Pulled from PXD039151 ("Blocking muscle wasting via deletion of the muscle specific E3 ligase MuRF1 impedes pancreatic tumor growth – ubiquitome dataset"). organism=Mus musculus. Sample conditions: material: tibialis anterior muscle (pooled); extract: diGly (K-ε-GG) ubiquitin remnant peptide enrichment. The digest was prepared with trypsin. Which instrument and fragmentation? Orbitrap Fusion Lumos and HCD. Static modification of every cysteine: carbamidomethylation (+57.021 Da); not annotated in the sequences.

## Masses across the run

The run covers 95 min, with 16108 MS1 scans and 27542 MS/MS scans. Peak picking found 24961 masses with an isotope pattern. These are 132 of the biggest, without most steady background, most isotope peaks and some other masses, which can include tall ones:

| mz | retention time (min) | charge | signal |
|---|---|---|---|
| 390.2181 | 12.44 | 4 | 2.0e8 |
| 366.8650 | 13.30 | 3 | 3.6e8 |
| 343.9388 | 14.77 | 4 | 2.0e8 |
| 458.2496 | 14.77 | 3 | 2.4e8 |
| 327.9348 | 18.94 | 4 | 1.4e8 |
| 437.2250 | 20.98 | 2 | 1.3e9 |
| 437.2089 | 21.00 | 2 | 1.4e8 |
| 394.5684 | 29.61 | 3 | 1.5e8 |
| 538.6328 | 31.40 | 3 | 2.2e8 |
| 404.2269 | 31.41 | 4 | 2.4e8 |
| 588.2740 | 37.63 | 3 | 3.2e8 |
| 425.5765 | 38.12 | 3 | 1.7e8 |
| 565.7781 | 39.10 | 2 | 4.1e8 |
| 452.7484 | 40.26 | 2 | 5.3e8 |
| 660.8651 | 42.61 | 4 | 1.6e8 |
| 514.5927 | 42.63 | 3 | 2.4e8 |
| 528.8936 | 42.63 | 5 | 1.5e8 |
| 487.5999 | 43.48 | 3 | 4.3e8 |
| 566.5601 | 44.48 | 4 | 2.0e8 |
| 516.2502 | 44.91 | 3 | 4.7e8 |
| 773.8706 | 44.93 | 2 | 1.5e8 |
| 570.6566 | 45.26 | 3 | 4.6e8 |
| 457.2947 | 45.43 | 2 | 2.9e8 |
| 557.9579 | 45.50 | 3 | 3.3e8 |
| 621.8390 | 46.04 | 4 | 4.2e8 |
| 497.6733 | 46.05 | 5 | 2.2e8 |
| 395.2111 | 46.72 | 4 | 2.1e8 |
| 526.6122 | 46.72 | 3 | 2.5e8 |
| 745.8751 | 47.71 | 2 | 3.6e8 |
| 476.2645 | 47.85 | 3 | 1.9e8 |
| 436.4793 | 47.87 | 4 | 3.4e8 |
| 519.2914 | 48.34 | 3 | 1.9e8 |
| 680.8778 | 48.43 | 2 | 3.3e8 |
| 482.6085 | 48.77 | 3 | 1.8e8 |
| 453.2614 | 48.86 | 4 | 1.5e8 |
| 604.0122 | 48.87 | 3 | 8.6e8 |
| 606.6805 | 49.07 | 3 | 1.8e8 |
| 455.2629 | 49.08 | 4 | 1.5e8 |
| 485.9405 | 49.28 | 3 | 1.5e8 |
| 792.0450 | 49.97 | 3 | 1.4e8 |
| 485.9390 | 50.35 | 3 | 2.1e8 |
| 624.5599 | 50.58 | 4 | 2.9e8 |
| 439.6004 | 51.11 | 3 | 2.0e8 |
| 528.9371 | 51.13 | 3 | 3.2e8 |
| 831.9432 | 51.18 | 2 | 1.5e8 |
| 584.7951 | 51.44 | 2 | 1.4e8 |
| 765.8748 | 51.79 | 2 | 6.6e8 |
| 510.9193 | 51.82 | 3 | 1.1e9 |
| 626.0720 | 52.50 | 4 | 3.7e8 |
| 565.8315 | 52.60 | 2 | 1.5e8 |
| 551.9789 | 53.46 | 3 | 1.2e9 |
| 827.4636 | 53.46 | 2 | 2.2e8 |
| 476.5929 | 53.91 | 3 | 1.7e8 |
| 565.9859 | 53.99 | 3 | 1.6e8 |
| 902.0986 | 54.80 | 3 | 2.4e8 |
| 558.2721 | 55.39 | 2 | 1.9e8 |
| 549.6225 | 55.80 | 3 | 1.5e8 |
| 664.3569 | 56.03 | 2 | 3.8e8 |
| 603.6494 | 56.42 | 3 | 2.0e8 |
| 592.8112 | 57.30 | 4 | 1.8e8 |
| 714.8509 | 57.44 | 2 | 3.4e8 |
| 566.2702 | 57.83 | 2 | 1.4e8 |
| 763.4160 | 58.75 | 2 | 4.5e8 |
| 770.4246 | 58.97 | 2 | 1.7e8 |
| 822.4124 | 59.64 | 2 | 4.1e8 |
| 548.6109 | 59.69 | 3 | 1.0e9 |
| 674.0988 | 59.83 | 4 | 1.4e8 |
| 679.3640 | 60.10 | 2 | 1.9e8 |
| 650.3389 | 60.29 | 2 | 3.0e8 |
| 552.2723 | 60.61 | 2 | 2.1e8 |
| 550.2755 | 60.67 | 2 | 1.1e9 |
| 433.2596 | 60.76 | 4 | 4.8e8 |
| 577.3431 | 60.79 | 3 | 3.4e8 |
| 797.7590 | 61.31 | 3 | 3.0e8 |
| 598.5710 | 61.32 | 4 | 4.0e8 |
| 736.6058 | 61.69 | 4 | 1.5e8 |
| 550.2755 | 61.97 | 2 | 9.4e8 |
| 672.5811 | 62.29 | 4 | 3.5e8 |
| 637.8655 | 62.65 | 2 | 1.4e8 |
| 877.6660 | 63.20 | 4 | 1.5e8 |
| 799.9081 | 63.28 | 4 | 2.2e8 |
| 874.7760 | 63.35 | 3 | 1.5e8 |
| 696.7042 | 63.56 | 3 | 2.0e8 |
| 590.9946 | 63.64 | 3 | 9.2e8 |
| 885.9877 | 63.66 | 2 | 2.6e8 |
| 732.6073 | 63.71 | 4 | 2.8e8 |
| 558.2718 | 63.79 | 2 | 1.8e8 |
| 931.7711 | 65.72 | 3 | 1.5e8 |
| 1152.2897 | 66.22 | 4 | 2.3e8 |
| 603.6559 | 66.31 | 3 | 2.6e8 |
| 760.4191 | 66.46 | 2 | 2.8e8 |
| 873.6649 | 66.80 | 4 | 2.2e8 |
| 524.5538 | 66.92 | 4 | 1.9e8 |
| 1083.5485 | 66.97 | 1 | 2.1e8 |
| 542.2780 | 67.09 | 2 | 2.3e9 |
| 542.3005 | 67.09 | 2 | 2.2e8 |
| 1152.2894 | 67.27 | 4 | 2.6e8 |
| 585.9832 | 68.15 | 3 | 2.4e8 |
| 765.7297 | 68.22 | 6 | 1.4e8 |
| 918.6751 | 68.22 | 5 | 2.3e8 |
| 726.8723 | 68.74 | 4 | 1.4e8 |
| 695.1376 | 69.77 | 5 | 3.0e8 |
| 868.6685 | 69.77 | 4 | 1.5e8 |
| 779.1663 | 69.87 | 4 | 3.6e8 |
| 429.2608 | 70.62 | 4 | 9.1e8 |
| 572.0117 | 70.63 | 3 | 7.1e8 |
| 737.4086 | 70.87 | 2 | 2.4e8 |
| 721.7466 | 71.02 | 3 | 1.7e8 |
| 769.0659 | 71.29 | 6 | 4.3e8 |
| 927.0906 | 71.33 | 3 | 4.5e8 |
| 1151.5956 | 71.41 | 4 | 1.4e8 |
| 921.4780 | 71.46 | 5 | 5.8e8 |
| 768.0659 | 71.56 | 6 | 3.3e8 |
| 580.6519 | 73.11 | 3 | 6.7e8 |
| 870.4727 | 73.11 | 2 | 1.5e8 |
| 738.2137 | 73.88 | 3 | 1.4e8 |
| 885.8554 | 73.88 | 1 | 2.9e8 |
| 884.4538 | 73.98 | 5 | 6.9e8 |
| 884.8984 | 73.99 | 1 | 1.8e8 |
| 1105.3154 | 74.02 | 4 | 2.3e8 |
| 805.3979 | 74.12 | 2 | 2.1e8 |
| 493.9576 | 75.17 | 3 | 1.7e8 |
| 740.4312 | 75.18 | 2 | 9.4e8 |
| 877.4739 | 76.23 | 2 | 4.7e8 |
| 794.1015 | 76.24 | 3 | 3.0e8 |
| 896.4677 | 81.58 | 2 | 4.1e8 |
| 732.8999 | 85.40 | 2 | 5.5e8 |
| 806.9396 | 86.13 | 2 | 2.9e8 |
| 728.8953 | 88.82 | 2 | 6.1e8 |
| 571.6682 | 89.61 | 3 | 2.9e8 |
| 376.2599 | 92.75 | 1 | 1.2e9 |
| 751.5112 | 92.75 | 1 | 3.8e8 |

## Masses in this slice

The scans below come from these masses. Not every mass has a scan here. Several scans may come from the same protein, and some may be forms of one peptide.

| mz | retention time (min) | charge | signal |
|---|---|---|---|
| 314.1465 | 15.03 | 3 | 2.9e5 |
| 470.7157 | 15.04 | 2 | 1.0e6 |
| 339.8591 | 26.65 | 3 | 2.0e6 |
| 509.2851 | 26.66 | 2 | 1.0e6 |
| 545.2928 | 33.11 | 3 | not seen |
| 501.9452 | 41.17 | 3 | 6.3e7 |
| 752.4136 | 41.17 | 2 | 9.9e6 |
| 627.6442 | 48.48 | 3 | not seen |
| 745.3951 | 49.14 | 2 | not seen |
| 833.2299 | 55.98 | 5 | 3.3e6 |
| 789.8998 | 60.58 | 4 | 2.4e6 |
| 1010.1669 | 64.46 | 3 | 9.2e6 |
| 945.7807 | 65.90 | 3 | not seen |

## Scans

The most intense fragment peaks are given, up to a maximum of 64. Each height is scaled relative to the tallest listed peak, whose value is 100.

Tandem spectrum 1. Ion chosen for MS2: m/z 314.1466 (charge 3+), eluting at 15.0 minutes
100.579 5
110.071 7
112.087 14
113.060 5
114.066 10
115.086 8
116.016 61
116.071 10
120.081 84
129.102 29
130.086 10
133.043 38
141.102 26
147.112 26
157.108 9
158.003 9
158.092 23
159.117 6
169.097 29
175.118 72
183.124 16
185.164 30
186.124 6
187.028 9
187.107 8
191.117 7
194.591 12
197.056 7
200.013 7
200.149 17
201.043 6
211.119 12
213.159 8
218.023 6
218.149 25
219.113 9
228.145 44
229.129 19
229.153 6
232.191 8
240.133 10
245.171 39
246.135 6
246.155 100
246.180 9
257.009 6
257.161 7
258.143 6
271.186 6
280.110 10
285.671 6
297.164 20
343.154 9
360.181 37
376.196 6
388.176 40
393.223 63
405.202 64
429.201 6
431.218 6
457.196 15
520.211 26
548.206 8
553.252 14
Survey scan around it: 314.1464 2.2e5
Interpretation: RACCFAR, secure
From: Sarcoplasmic/endoplasmic reticulum calcium ATPase 1 (Atp2a1, Q8R429)
Fragment annotation:
100.579 5 ?
110.071 7 ?
112.087 14 imm. R-NH3
113.060 5 ?
114.066 10 ?
115.086 8 ?
116.016 61 ?
116.071 10 ?
120.081 84 imm. F
129.102 29 ?
130.086 10 ?
133.043 38 imm. C(cam)
141.102 26 ?
147.112 26 ?
157.108 9 y1-H2O
158.003 9 ?
158.092 23 y1-NH3
159.117 6 ?
169.097 29 ?
175.118 72 y1
183.124 16 ?
185.164 30 ?
186.124 6 ?
187.028 9 ?
187.107 8 ?
191.117 7 int(FA-CO)
194.591 12 b3^2
197.056 7 ?
200.013 7 ?
200.149 17 a2
201.043 6 ?
211.119 12 b2-NH3
213.159 8 ?
218.023 6 ?
218.149 25 ?
219.113 9 int(FA)
228.145 44 b2
229.129 19 y2-NH3
229.153 6 ?
232.191 8 ?
240.133 10 ?
245.171 39 ?
246.135 6 ?
246.155 100 y2
246.180 9 ?
257.009 6 ?
257.161 7 ?
258.143 6 ?
271.186 6 ?
280.110 10 ?
285.671 6 ?
297.164 20 ?
343.154 9 ?
360.181 37 a3
376.196 6 y3-NH3
388.176 40 b3
393.223 63 y3
405.202 64 ?
429.201 6 ?
431.218 6 ?
457.196 15 ?
520.211 26 a4
548.206 8 b4
553.252 14 y4

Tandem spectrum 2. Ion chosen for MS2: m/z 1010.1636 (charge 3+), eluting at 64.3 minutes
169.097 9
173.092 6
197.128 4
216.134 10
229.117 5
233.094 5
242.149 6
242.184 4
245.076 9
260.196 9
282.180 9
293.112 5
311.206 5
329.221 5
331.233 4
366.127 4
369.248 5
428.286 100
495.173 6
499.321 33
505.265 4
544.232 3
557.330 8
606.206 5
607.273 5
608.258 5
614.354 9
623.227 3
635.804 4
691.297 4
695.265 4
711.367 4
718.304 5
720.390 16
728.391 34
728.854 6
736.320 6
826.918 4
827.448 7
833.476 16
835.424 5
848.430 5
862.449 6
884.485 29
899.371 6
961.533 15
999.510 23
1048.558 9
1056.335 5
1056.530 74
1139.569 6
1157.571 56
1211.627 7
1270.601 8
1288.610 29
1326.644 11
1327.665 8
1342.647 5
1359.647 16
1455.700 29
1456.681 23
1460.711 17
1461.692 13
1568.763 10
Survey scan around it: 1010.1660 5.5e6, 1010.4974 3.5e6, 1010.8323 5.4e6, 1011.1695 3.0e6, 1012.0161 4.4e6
Interpretation: SKIVEYLQSYDEITAMTGDGVNDAPALK, secure
From: Sarcoplasmic/endoplasmic reticulum calcium ATPase 1 (Atp2a1, Q8R429)
Fragment annotation:
169.097 9 int(AP)
173.092 6 int(TA)
197.128 4 ?
216.134 10 b2
229.117 5 int(VE)
233.094 5 int(MT)
242.149 6 int(LQ)
242.184 4 y2-H2O
245.076 9 int(DE)
260.196 9 y2
282.180 9 int(PAL)
293.112 5 int(EY)
311.206 5 b3-H2O
329.221 5 b3
331.233 4 y3
366.127 4 int(SYD)
369.248 5 ?
428.286 100 b4
495.173 6 int(SYDE)
499.321 33 y5
505.265 4 int(IVEY)
544.232 3 ?
557.330 8 b5
606.206 5 ?
607.273 5 ?
608.258 5 ?
614.354 9 y6
623.227 3 ?
635.804 4 y13-H2O^2
691.297 4 ?
695.265 4 ?
711.367 4 y7-NH3
718.304 5 ?
720.390 16 b6
728.391 34 y7
728.854 6 ?
736.320 6 ?
826.918 4 b14-NH3^2
827.448 7 y8
833.476 16 b7
835.424 5 b14^2
848.430 5 ?
862.449 6 ?
884.485 29 y9
899.371 6 ?
961.533 15 b8
999.510 23 y10
1048.558 9 b9
1056.335 5 ?
1056.530 74 y11
1139.569 6 y12-H2O
1157.571 56 y12
1211.627 7 b10
1270.601 8 y13-H2O
1288.610 29 y13
1326.644 11 b11
1327.665 8 ?
1342.647 5 y14-NH3
1359.647 16 y14
1455.700 29 b12
1456.681 23 ?
1460.711 17 y15
1461.692 13 ?
1568.763 10 b13

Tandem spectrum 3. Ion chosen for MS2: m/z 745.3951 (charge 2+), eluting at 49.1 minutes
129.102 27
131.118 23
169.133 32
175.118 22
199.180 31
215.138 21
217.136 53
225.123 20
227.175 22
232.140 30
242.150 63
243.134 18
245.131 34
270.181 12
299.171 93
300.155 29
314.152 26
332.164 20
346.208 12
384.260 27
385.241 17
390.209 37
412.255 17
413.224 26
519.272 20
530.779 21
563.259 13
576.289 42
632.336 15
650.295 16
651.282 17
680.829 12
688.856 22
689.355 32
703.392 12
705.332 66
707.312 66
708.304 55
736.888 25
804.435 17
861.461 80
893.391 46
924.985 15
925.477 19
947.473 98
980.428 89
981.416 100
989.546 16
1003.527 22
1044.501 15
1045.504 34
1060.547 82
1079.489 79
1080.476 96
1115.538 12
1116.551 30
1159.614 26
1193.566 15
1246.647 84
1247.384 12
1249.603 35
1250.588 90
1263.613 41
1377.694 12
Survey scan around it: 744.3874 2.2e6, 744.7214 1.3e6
Interpretation: ITGDNKGTAIAICR, probable
From: Sarcoplasmic/endoplasmic reticulum calcium ATPase 1 (Atp2a1, Q8R429)
Fragment annotation:
129.102 27 ?
131.118 23 ?
169.133 32 ?
175.118 22 y1
199.180 31 ?
215.138 21 b2
217.136 53 ?
225.123 20 ?
227.175 22 ?
232.140 30 ?
242.150 63 ?
243.134 18 ?
245.131 34 ?
270.181 12 ?
299.171 93 ?
300.155 29 ?
314.152 26 ?
332.164 20 ?
346.208 12 ?
384.260 27 ?
385.241 17 ?
390.209 37 ?
412.255 17 ?
413.224 26 ?
519.272 20 y4
530.779 21 ?
563.259 13 ?
576.289 42 ?
632.336 15 ?
650.295 16 ?
651.282 17 ?
680.829 12 ?
688.856 22 y13^2
689.355 32 y13^2 isotope
703.392 12 y6
705.332 66 ?
707.312 66 ?
708.304 55 ?
736.888 25 parent-NH3^2
804.435 17 y7
861.461 80 y8
893.391 46 ?
924.985 15 ?
925.477 19 ?
947.473 98 ?
980.428 89 ?
981.416 100 ?
989.546 16 y9
1003.527 22 ?
1044.501 15 ?
1045.504 34 ?
1060.547 82 ?
1079.489 79 ?
1080.476 96 ?
1115.538 12 ?
1116.551 30 ?
1159.614 26 ?
1193.566 15 ?
1246.647 84 ?
1247.384 12 ?
1249.603 35 ?
1250.588 90 ?
1263.613 41 ?
1377.694 12 ?

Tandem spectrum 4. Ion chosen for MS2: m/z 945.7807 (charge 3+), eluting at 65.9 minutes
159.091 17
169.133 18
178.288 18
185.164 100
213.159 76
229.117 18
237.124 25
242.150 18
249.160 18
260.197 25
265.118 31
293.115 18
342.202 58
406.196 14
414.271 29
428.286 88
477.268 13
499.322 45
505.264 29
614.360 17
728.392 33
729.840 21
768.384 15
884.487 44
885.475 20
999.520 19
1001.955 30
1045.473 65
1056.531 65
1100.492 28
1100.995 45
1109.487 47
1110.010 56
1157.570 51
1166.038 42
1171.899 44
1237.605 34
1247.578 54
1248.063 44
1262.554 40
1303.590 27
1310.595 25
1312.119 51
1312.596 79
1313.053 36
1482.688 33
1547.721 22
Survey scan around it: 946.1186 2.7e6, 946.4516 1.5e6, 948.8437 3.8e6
Against scan 2, this peptide measures about 193.15 Da lighter. Shared peaks include scan 2's y2, y5, y6, y7, y9, y10, y11 and y12. Moved by the same mass: scan 2's b12 to 1262.55 (b10 here).
Interpretation: IVEYLQSYDEITAMTGDGVNDAPALK, carrying a sodium ion in place of a proton (+21.982 Da) at an undetermined site, probable
From: Sarcoplasmic/endoplasmic reticulum calcium ATPase 1 (Atp2a1, Q8R429)
Fragment annotation:
159.091 17 ?
169.133 18 ?
178.288 18 ?
185.164 100 a2
213.159 76 b2
229.117 18 int(VE)
237.124 25 ?
242.150 18 int(LQ)
249.160 18 ?
260.197 25 y2
265.118 31 int(EY-CO)
293.115 18 int(EY)
342.202 58 b3
406.196 14 int(EYL)
414.271 29 ?
428.286 88 y4
477.268 13 a4
499.322 45 y5
505.264 29 b4
614.360 17 y6
728.392 33 y7
729.840 21 ?
768.384 15 ?
884.487 44 y9
885.475 20 ?
999.520 19 y10
1001.955 30 y19^2
1045.473 65 y20^2
1056.531 65 y11
1100.492 28 y21-H2O^2
1100.995 45 y21-NH3^2
1109.487 47 y21^2
1110.010 56 ?
1157.570 51 y12
1166.038 42 y22^2
1171.899 44 ?
1237.605 34 ?
1247.578 54 y23^2
1248.063 44 ?
1262.554 40 b10
1303.590 27 y24-NH3^2
1310.595 25 ?
1312.119 51 ?
1312.596 79 ?
1313.053 36 ?
1482.688 33 ?
1547.721 22 b13

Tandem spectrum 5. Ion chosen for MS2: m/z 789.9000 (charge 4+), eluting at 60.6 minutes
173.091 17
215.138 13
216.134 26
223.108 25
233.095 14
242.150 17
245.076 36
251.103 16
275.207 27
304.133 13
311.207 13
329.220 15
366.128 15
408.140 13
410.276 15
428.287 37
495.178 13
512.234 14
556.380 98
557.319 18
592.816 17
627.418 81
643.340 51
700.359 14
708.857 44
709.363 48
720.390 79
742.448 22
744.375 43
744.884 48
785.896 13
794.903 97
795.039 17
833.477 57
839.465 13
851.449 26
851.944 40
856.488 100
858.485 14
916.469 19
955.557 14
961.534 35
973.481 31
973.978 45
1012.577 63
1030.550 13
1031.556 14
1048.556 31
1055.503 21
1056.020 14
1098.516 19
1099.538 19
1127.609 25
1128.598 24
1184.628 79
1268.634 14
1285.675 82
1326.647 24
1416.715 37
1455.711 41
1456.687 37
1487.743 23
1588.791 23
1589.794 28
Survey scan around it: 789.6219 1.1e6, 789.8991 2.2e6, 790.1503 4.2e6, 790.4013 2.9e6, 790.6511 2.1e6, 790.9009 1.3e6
Against scan 2, this peptide measures about 128.10 Da heavier. The peaks in common include scan 2's b3, b4, b6, b7, b8, b9, b11 and b12. Moved by the same mass: that scan's y5 to 627.42 (y6 here), y6 to 742.45 (y7 here), y7 to 856.49 (y8 here), y8 to 955.56 (y9 here), y9 to 1012.58 (y10 here).
Interpretation: SKIVEYLQSYDEITAMTGDGVNDAPALKK, secure
From: Sarcoplasmic/endoplasmic reticulum calcium ATPase 1 (Atp2a1, Q8R429)
Fragment annotation:
173.091 17 int(TA)
215.138 13 int(IT)
216.134 26 b2
223.108 25 int(SY-CO)
233.095 14 int(MT)
242.150 17 int(LQ)
245.076 36 int(DE)
251.103 16 int(SY)
275.207 27 y2
304.133 13 int(TAM)
311.207 13 b3-H2O
329.220 15 b3
366.128 15 int(SYD)
408.140 13 int(YDE)
410.276 15 b4-H2O
428.287 37 b4
495.178 13 ?
512.234 14 ?
556.380 98 y5
557.319 18 ?
592.816 17 y12^2
627.418 81 y6
643.340 51 y13^2
700.359 14 ?
708.857 44 y14^2
709.363 48 y14^2 isotope
720.390 79 b6
742.448 22 y7
744.375 43 y15^2
744.884 48 ?
785.896 13 y16-H2O^2
794.903 97 y16^2
795.039 17 ?
833.477 57 b7
839.465 13 y8-NH3
851.449 26 y17^2
851.944 40 y17^2 isotope
856.488 100 y8
858.485 14 ?
916.469 19 ?
955.557 14 y9
961.534 35 b8
973.481 31 y19^2
973.978 45 y19^2 isotope
1012.577 63 y10
1030.550 13 b9-H2O
1031.556 14 b9-H2O isotope
1048.556 31 b9
1055.503 21 ?
1056.020 14 ?
1098.516 19 y21^2
1099.538 19 ?
1127.609 25 y11
1128.598 24 ?
1184.628 79 y12
1268.634 14 y13-NH3
1285.675 82 y13
1326.647 24 b11
1416.715 37 y14
1455.711 41 b12
1456.687 37 ?
1487.743 23 y15
1588.791 23 y16
1589.794 28 y16 isotope

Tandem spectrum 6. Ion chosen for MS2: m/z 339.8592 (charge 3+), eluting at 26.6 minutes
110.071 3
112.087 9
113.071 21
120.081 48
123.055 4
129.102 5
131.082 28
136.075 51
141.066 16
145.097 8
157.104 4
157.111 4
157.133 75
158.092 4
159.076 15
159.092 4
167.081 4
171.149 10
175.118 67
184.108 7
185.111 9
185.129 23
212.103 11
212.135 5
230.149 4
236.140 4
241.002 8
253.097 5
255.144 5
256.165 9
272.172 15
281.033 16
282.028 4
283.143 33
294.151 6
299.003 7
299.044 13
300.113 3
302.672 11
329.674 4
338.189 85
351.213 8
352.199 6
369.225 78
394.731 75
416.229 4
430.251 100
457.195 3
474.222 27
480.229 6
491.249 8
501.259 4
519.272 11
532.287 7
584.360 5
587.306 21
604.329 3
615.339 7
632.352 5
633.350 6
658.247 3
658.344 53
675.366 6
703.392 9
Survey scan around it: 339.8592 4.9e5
Interpretation: GTAIAICRR, secure
From: Sarcoplasmic/endoplasmic reticulum calcium ATPase 1 (Atp2a1, Q8R429)
Fragment annotation:
110.071 3 ?
112.087 9 imm. R-NH3
113.071 21 ?
120.081 48 ?
123.055 4 ?
129.102 5 ?
131.082 28 a2
136.075 51 ?
141.066 16 b2-H2O
145.097 8 ?
157.104 4 ?
157.111 4 ?
157.133 75 int(AI-CO)
158.092 4 y1-NH3
159.076 15 b2
159.092 4 ?
167.081 4 ?
171.149 10 ?
175.118 67 y1
184.108 7 ?
185.111 9 ?
185.129 23 int(AI)
212.103 11 b3-H2O
212.135 5 ?
230.149 4 ?
236.140 4 ?
241.002 8 ?
253.097 5 ?
255.144 5 ?
256.165 9 int(AIA)
272.172 15 ?
281.033 16 ?
282.028 4 ?
283.143 33 ?
294.151 6 ?
299.003 7 ?
299.044 13 ?
300.113 3 ?
302.672 11 y4^2
329.674 4 y5-NH3^2
338.189 85 y5^2
351.213 8 ?
352.199 6 ?
369.225 78 ?
394.731 75 y6^2
416.229 4 ?
430.251 100 y7^2
457.195 3 ?
474.222 27 y3-NH3
480.229 6 ?
491.249 8 y3
501.259 4 int(AICR)
519.272 11 ?
532.287 7 ?
584.360 5 ?
587.306 21 y4-NH3
604.329 3 y4
615.339 7 ?
632.352 5 ?
633.350 6 ?
658.247 3 ?
658.344 53 y5-NH3
675.366 6 y5
703.392 9 ?

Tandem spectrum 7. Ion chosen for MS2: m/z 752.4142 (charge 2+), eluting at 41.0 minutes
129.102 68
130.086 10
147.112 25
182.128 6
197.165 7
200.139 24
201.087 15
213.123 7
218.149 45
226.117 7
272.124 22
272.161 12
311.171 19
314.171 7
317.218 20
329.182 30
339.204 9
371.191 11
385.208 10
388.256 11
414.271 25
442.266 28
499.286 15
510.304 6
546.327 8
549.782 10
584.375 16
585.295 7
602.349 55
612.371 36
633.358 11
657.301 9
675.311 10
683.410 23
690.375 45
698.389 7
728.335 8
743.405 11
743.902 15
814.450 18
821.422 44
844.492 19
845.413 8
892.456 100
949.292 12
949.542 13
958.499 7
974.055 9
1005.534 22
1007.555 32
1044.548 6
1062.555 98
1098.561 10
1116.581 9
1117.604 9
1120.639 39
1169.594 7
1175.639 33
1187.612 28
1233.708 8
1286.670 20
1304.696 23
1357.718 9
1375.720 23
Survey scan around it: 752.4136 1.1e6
Interpretation: KAEIGIAMGSGTAVAK, secure
From: Sarcoplasmic/endoplasmic reticulum calcium ATPase 1 (Atp2a1, Q8R429) (or a close relative)
Fragment annotation:
129.102 68 y1-H2O
130.086 10 y1-NH3
147.112 25 y1
182.128 6 b2-H2O
197.165 7 ?
200.139 24 b2
201.087 15 int(AE)
213.123 7 ?
218.149 45 y2
226.117 7 ?
272.124 22 ?
272.161 12 int(TAV)
311.171 19 b3-H2O
314.171 7 int(AEI)
317.218 20 y3
329.182 30 b3
339.204 9 ?
371.191 11 int(AEIG)
385.208 10 ?
388.256 11 y4
414.271 25 a4
442.266 28 b4
499.286 15 b5
510.304 6 ?
546.327 8 y6
549.782 10 b12-H2O^2
584.375 16 a6
585.295 7 b13-H2O^2
602.349 55 ?
612.371 36 b6
633.358 11 y7
657.301 9 ?
675.311 10 ?
683.410 23 b7
690.375 45 y8
698.389 7 ?
728.335 8 ?
743.405 11 parent-H2O^2
743.902 15 parent-NH3^2
814.450 18 b8
821.422 44 y9
844.492 19 ?
845.413 8 ?
892.456 100 y10
949.292 12 ?
949.542 13 ?
958.499 7 b10
974.055 9 ?
1005.534 22 y11
1007.555 32 ?
1044.548 6 y12-H2O
1062.555 98 y12
1098.561 10 b12-H2O
1116.581 9 b12
1117.604 9 ?
1120.639 39 ?
1169.594 7 b13-H2O
1175.639 33 y13
1187.612 28 b13
1233.708 8 ?
1286.670 20 b14
1304.696 23 y14
1357.718 9 b15
1375.720 23 y15

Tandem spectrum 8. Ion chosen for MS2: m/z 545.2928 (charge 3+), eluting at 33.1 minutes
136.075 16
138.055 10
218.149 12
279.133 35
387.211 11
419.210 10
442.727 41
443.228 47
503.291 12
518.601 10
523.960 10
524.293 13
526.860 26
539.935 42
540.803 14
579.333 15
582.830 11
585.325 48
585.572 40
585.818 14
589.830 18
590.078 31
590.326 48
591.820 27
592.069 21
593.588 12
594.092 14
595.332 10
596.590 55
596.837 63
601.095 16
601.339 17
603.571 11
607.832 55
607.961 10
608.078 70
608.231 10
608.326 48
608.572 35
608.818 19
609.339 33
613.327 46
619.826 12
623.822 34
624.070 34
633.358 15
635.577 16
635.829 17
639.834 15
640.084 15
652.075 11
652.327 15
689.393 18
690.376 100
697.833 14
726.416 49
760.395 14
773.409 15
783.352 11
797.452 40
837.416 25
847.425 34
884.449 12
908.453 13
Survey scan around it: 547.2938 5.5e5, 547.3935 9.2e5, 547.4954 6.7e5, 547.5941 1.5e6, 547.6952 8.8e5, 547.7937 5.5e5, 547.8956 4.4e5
Relative to scan 7, the neutral mass is about 130.04 Da heavier. Shared peaks include scan 7's y2, y7 and y8.
Interpretation: K[GG]AEIGIAM[Oxidation]GSGTAVAK, probable
From: Sarcoplasmic/endoplasmic reticulum calcium ATPase 1 (Atp2a1, Q8R429) (or a close relative)
Fragment annotation:
136.075 16 ?
138.055 10 ?
218.149 12 y2
279.133 35 ?
387.211 11 y9-CH4SO^2
419.210 10 y9^2
442.727 41 ?
443.228 47 b3
503.291 12 ?
518.601 10 ?
523.960 10 parent-CH4SO^3
524.293 13 parent-CH4SO^3 isotope
526.860 26 ?
539.935 42 ?
540.803 14 ?
579.333 15 ?
582.830 11 ?
585.325 48 ?
585.572 40 ?
585.818 14 ?
589.830 18 ?
590.078 31 ?
590.326 48 ?
591.820 27 ?
592.069 21 ?
593.588 12 ?
594.092 14 ?
595.332 10 ?
596.590 55 ?
596.837 63 ?
601.095 16 ?
601.339 17 ?
603.571 11 ?
607.832 55 ?
607.961 10 ?
608.078 70 ?
608.231 10 ?
608.326 48 ?
608.572 35 ?
608.818 19 ?
609.339 33 ?
613.327 46 b5
619.826 12 ?
623.822 34 ?
624.070 34 ?
633.358 15 y7
635.577 16 ?
635.829 17 ?
639.834 15 ?
640.084 15 ?
652.075 11 ?
652.327 15 y14-NH3^2
689.393 18 ?
690.376 100 y8
697.833 14 ?
726.416 49 b6
760.395 14 ?
773.409 15 ?
783.352 11 ?
797.452 40 b7
837.416 25 y9
847.425 34 ?
884.449 12 ?
908.453 13 y10

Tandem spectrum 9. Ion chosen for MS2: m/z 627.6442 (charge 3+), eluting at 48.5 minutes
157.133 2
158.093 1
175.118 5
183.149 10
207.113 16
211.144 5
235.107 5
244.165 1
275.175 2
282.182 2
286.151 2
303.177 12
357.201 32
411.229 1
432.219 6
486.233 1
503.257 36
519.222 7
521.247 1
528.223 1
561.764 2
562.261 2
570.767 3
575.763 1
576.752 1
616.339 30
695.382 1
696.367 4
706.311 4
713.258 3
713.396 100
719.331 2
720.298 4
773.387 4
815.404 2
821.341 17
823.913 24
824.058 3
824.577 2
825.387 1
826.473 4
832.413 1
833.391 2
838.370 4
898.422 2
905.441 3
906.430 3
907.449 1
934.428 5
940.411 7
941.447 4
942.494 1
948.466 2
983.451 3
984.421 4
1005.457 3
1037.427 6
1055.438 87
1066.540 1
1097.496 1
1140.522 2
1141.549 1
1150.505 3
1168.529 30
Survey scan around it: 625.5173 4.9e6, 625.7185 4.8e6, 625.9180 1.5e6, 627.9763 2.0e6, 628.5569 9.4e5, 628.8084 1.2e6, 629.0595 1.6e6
Interpretation: AYTGREFDDLPLAEQR, secure
From: Sarcoplasmic/endoplasmic reticulum calcium ATPase 1 (Atp2a1, Q8R429)
Fragment annotation:
157.133 2 ?
158.093 1 y1-NH3
175.118 5 y1
183.149 10 int(LP-CO)
207.113 16 a2
211.144 5 int(LP)
235.107 5 b2
244.165 1 ?
275.175 2 ?
282.182 2 int(PLA)
286.151 2 y2-NH3
303.177 12 y2
357.201 32 y6^2
411.229 1 ?
432.219 6 y3
486.233 1 y4-NH3
503.257 36 y4
519.222 7 b9-H2O^2
521.247 1 ?
528.223 1 b9^2
561.764 2 ?
562.261 2 ?
570.767 3 ?
575.763 1 b10-H2O^2
576.752 1 ?
616.339 30 y5
695.382 1 y6-H2O
696.367 4 y6-NH3
706.311 4 ?
713.258 3 ?
713.396 100 y6
719.331 2 ?
720.298 4 ?
773.387 4 y13^2
815.404 2 y14-NH3^2
821.341 17 ?
823.913 24 y14^2
824.058 3 ?
824.577 2 ?
825.387 1 b7
826.473 4 y7
832.413 1 ?
833.391 2 ?
838.370 4 ?
898.422 2 ?
905.441 3 y15^2
906.430 3 ?
907.449 1 ?
934.428 5 ?
940.411 7 b8
941.447 4 ?
942.494 1 ?
948.466 2 ?
983.451 3 ?
984.421 4 ?
1005.457 3 ?
1037.427 6 b9-H2O
1055.438 87 b9
1066.540 1 ?
1097.496 1 ?
1140.522 2 a10
1141.549 1 ?
1150.505 3 b10-H2O
1168.529 30 b10

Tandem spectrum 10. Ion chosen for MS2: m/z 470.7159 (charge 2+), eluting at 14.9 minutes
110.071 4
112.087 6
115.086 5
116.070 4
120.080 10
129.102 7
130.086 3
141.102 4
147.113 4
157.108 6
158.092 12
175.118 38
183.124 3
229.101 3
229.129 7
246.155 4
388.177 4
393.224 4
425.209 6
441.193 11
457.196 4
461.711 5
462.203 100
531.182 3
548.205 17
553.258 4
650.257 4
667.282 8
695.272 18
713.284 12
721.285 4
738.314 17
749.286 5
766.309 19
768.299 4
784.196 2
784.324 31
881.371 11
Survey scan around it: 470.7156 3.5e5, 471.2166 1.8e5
The same neutral mass as scan 1, in a different charge state and at about the same time. The peaks in common include scan 1's b3, b4, y1, y2, y3 and y4.
Interpretation: RACCFAR, secure
From: Sarcoplasmic/endoplasmic reticulum calcium ATPase 1 (Atp2a1, Q8R429)
Fragment annotation:
110.071 4 ?
112.087 6 imm. R-NH3
115.086 5 ?
116.070 4 ?
120.080 10 imm. F
129.102 7 ?
130.086 3 ?
141.102 4 ?
147.113 4 ?
157.108 6 y1-H2O
158.092 12 y1-NH3
175.118 38 y1
183.124 3 ?
229.101 3 ?
229.129 7 y2-NH3
246.155 4 y2
388.177 4 b3
393.224 4 y3
425.209 6 ?
441.193 11 ?
457.196 4 ?
461.711 5 parent-H2O^2
462.203 100 parent-NH3^2
531.182 3 b4-NH3
548.205 17 b4
553.258 4 y4
650.257 4 ?
667.282 8 a5
695.272 18 b5
713.284 12 y5
721.285 4 ?
738.314 17 a6
749.286 5 b6-NH3
766.309 19 b6
768.299 4 ?
784.196 2 ?
784.324 31 y6
881.371 11 ?

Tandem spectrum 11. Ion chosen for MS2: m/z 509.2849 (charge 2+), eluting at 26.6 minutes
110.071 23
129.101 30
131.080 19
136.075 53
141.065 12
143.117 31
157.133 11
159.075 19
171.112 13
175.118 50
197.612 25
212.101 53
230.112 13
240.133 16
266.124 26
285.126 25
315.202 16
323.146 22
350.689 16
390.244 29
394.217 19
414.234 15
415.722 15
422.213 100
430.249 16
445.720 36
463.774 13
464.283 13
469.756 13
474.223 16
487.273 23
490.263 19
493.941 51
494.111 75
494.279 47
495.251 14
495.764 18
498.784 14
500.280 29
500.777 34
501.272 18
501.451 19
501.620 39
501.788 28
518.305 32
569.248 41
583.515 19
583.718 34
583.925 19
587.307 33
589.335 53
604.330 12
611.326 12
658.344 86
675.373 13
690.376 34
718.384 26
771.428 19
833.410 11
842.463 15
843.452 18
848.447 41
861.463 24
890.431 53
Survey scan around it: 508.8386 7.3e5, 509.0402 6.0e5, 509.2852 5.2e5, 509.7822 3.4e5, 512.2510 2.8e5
Same neutral mass as scan 6, at another charge and at about the same time. Recurring here: that scan's b2, y1, y4, y5 and y7^2.
Interpretation: GTAIAICRR, probable
From: Sarcoplasmic/endoplasmic reticulum calcium ATPase 1 (Atp2a1, Q8R429)
Fragment annotation:
110.071 23 ?
129.101 30 ?
131.080 19 a2
136.075 53 ?
141.065 12 b2-H2O
143.117 31 ?
157.133 11 ?
159.075 19 b2
171.112 13 ?
175.118 50 y1
197.612 25 ?
212.101 53 b3-H2O
230.112 13 b3
240.133 16 ?
266.124 26 ?
285.126 25 ?
315.202 16 ?
323.146 22 ?
350.689 16 ?
390.244 29 ?
394.217 19 ?
414.234 15 b5
415.722 15 ?
422.213 100 ?
430.249 16 y7^2
445.720 36 ?
463.774 13 ?
464.283 13 ?
469.756 13 ?
474.223 16 y3-NH3
487.273 23 ?
490.263 19 ?
493.941 51 ?
494.111 75 ?
494.279 47 ?
495.251 14 ?
495.764 18 ?
498.784 14 ?
500.280 29 parent-H2O^2
500.777 34 parent-NH3^2
501.272 18 ?
501.451 19 ?
501.620 39 ?
501.788 28 ?
518.305 32 ?
569.248 41 ?
583.515 19 ?
583.718 34 ?
583.925 19 ?
587.307 33 y4-NH3
589.335 53 ?
604.330 12 y4
611.326 12 ?
658.344 86 y5-NH3
675.373 13 y5
690.376 34 ?
718.384 26 ?
771.428 19 y6-NH3
833.410 11 ?
842.463 15 y7-NH3
843.452 18 b8
848.447 41 ?
861.463 24 ?
890.431 53 ?
Likely co-fragmented peptide: HQGVM[Oxidation]VGM[Oxidation]GQKDSYVGDEAQSKR [z=5] - b2 266.12, b3 323.15, y3 390.24, b4 422.21, y4 518.31, b5 569.25, y5 589.34, y6 718.38, y7 833.41, y8 890.43

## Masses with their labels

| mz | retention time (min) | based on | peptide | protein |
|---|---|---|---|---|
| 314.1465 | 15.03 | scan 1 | RACCFAR | Atp2a1 |
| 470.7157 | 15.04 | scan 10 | RACCFAR | Atp2a1 |
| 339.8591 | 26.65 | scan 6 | GTAIAICRR | Atp2a1 |
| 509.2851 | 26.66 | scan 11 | GTAIAICRR | Atp2a1 |
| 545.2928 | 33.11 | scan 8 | K[GG]AEIGIAM[Oxidation]GSGTAVAK | Atp2a1 (or a close relative) |
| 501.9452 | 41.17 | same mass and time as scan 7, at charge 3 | KAEIGIAMGSGTAVAK | Atp2a1 (or a close relative) |
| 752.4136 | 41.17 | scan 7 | KAEIGIAMGSGTAVAK | Atp2a1 (or a close relative) |
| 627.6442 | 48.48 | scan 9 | AYTGREFDDLPLAEQR | Atp2a1 |
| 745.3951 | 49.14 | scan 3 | ITGDNKGTAIAICR | Atp2a1 |
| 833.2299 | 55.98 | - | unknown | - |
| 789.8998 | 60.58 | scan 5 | SKIVEYLQSYDEITAMTGDGVNDAPALKK | Atp2a1 |
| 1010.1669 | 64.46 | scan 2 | SKIVEYLQSYDEITAMTGDGVNDAPALK | Atp2a1 |
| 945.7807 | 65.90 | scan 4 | IVEYLQSYDEITAMTGDGVNDAPALK with a sodium ion in place of a proton (+21.982 Da); the site is not settled | Atp2a1 |

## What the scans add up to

- Scans 1, 2, 3, 4, 5, 6, 7, 8, 9, 10 and 11: 8 peptides of Sarcoplasmic/endoplasmic reticulum calcium ATPase 1 (Atp2a1, Q8R429). These scans cover residues 624-638, 652-667, 672-678 and 685-728 of its 994 residues. 1 of the peptides could also come from a close relative.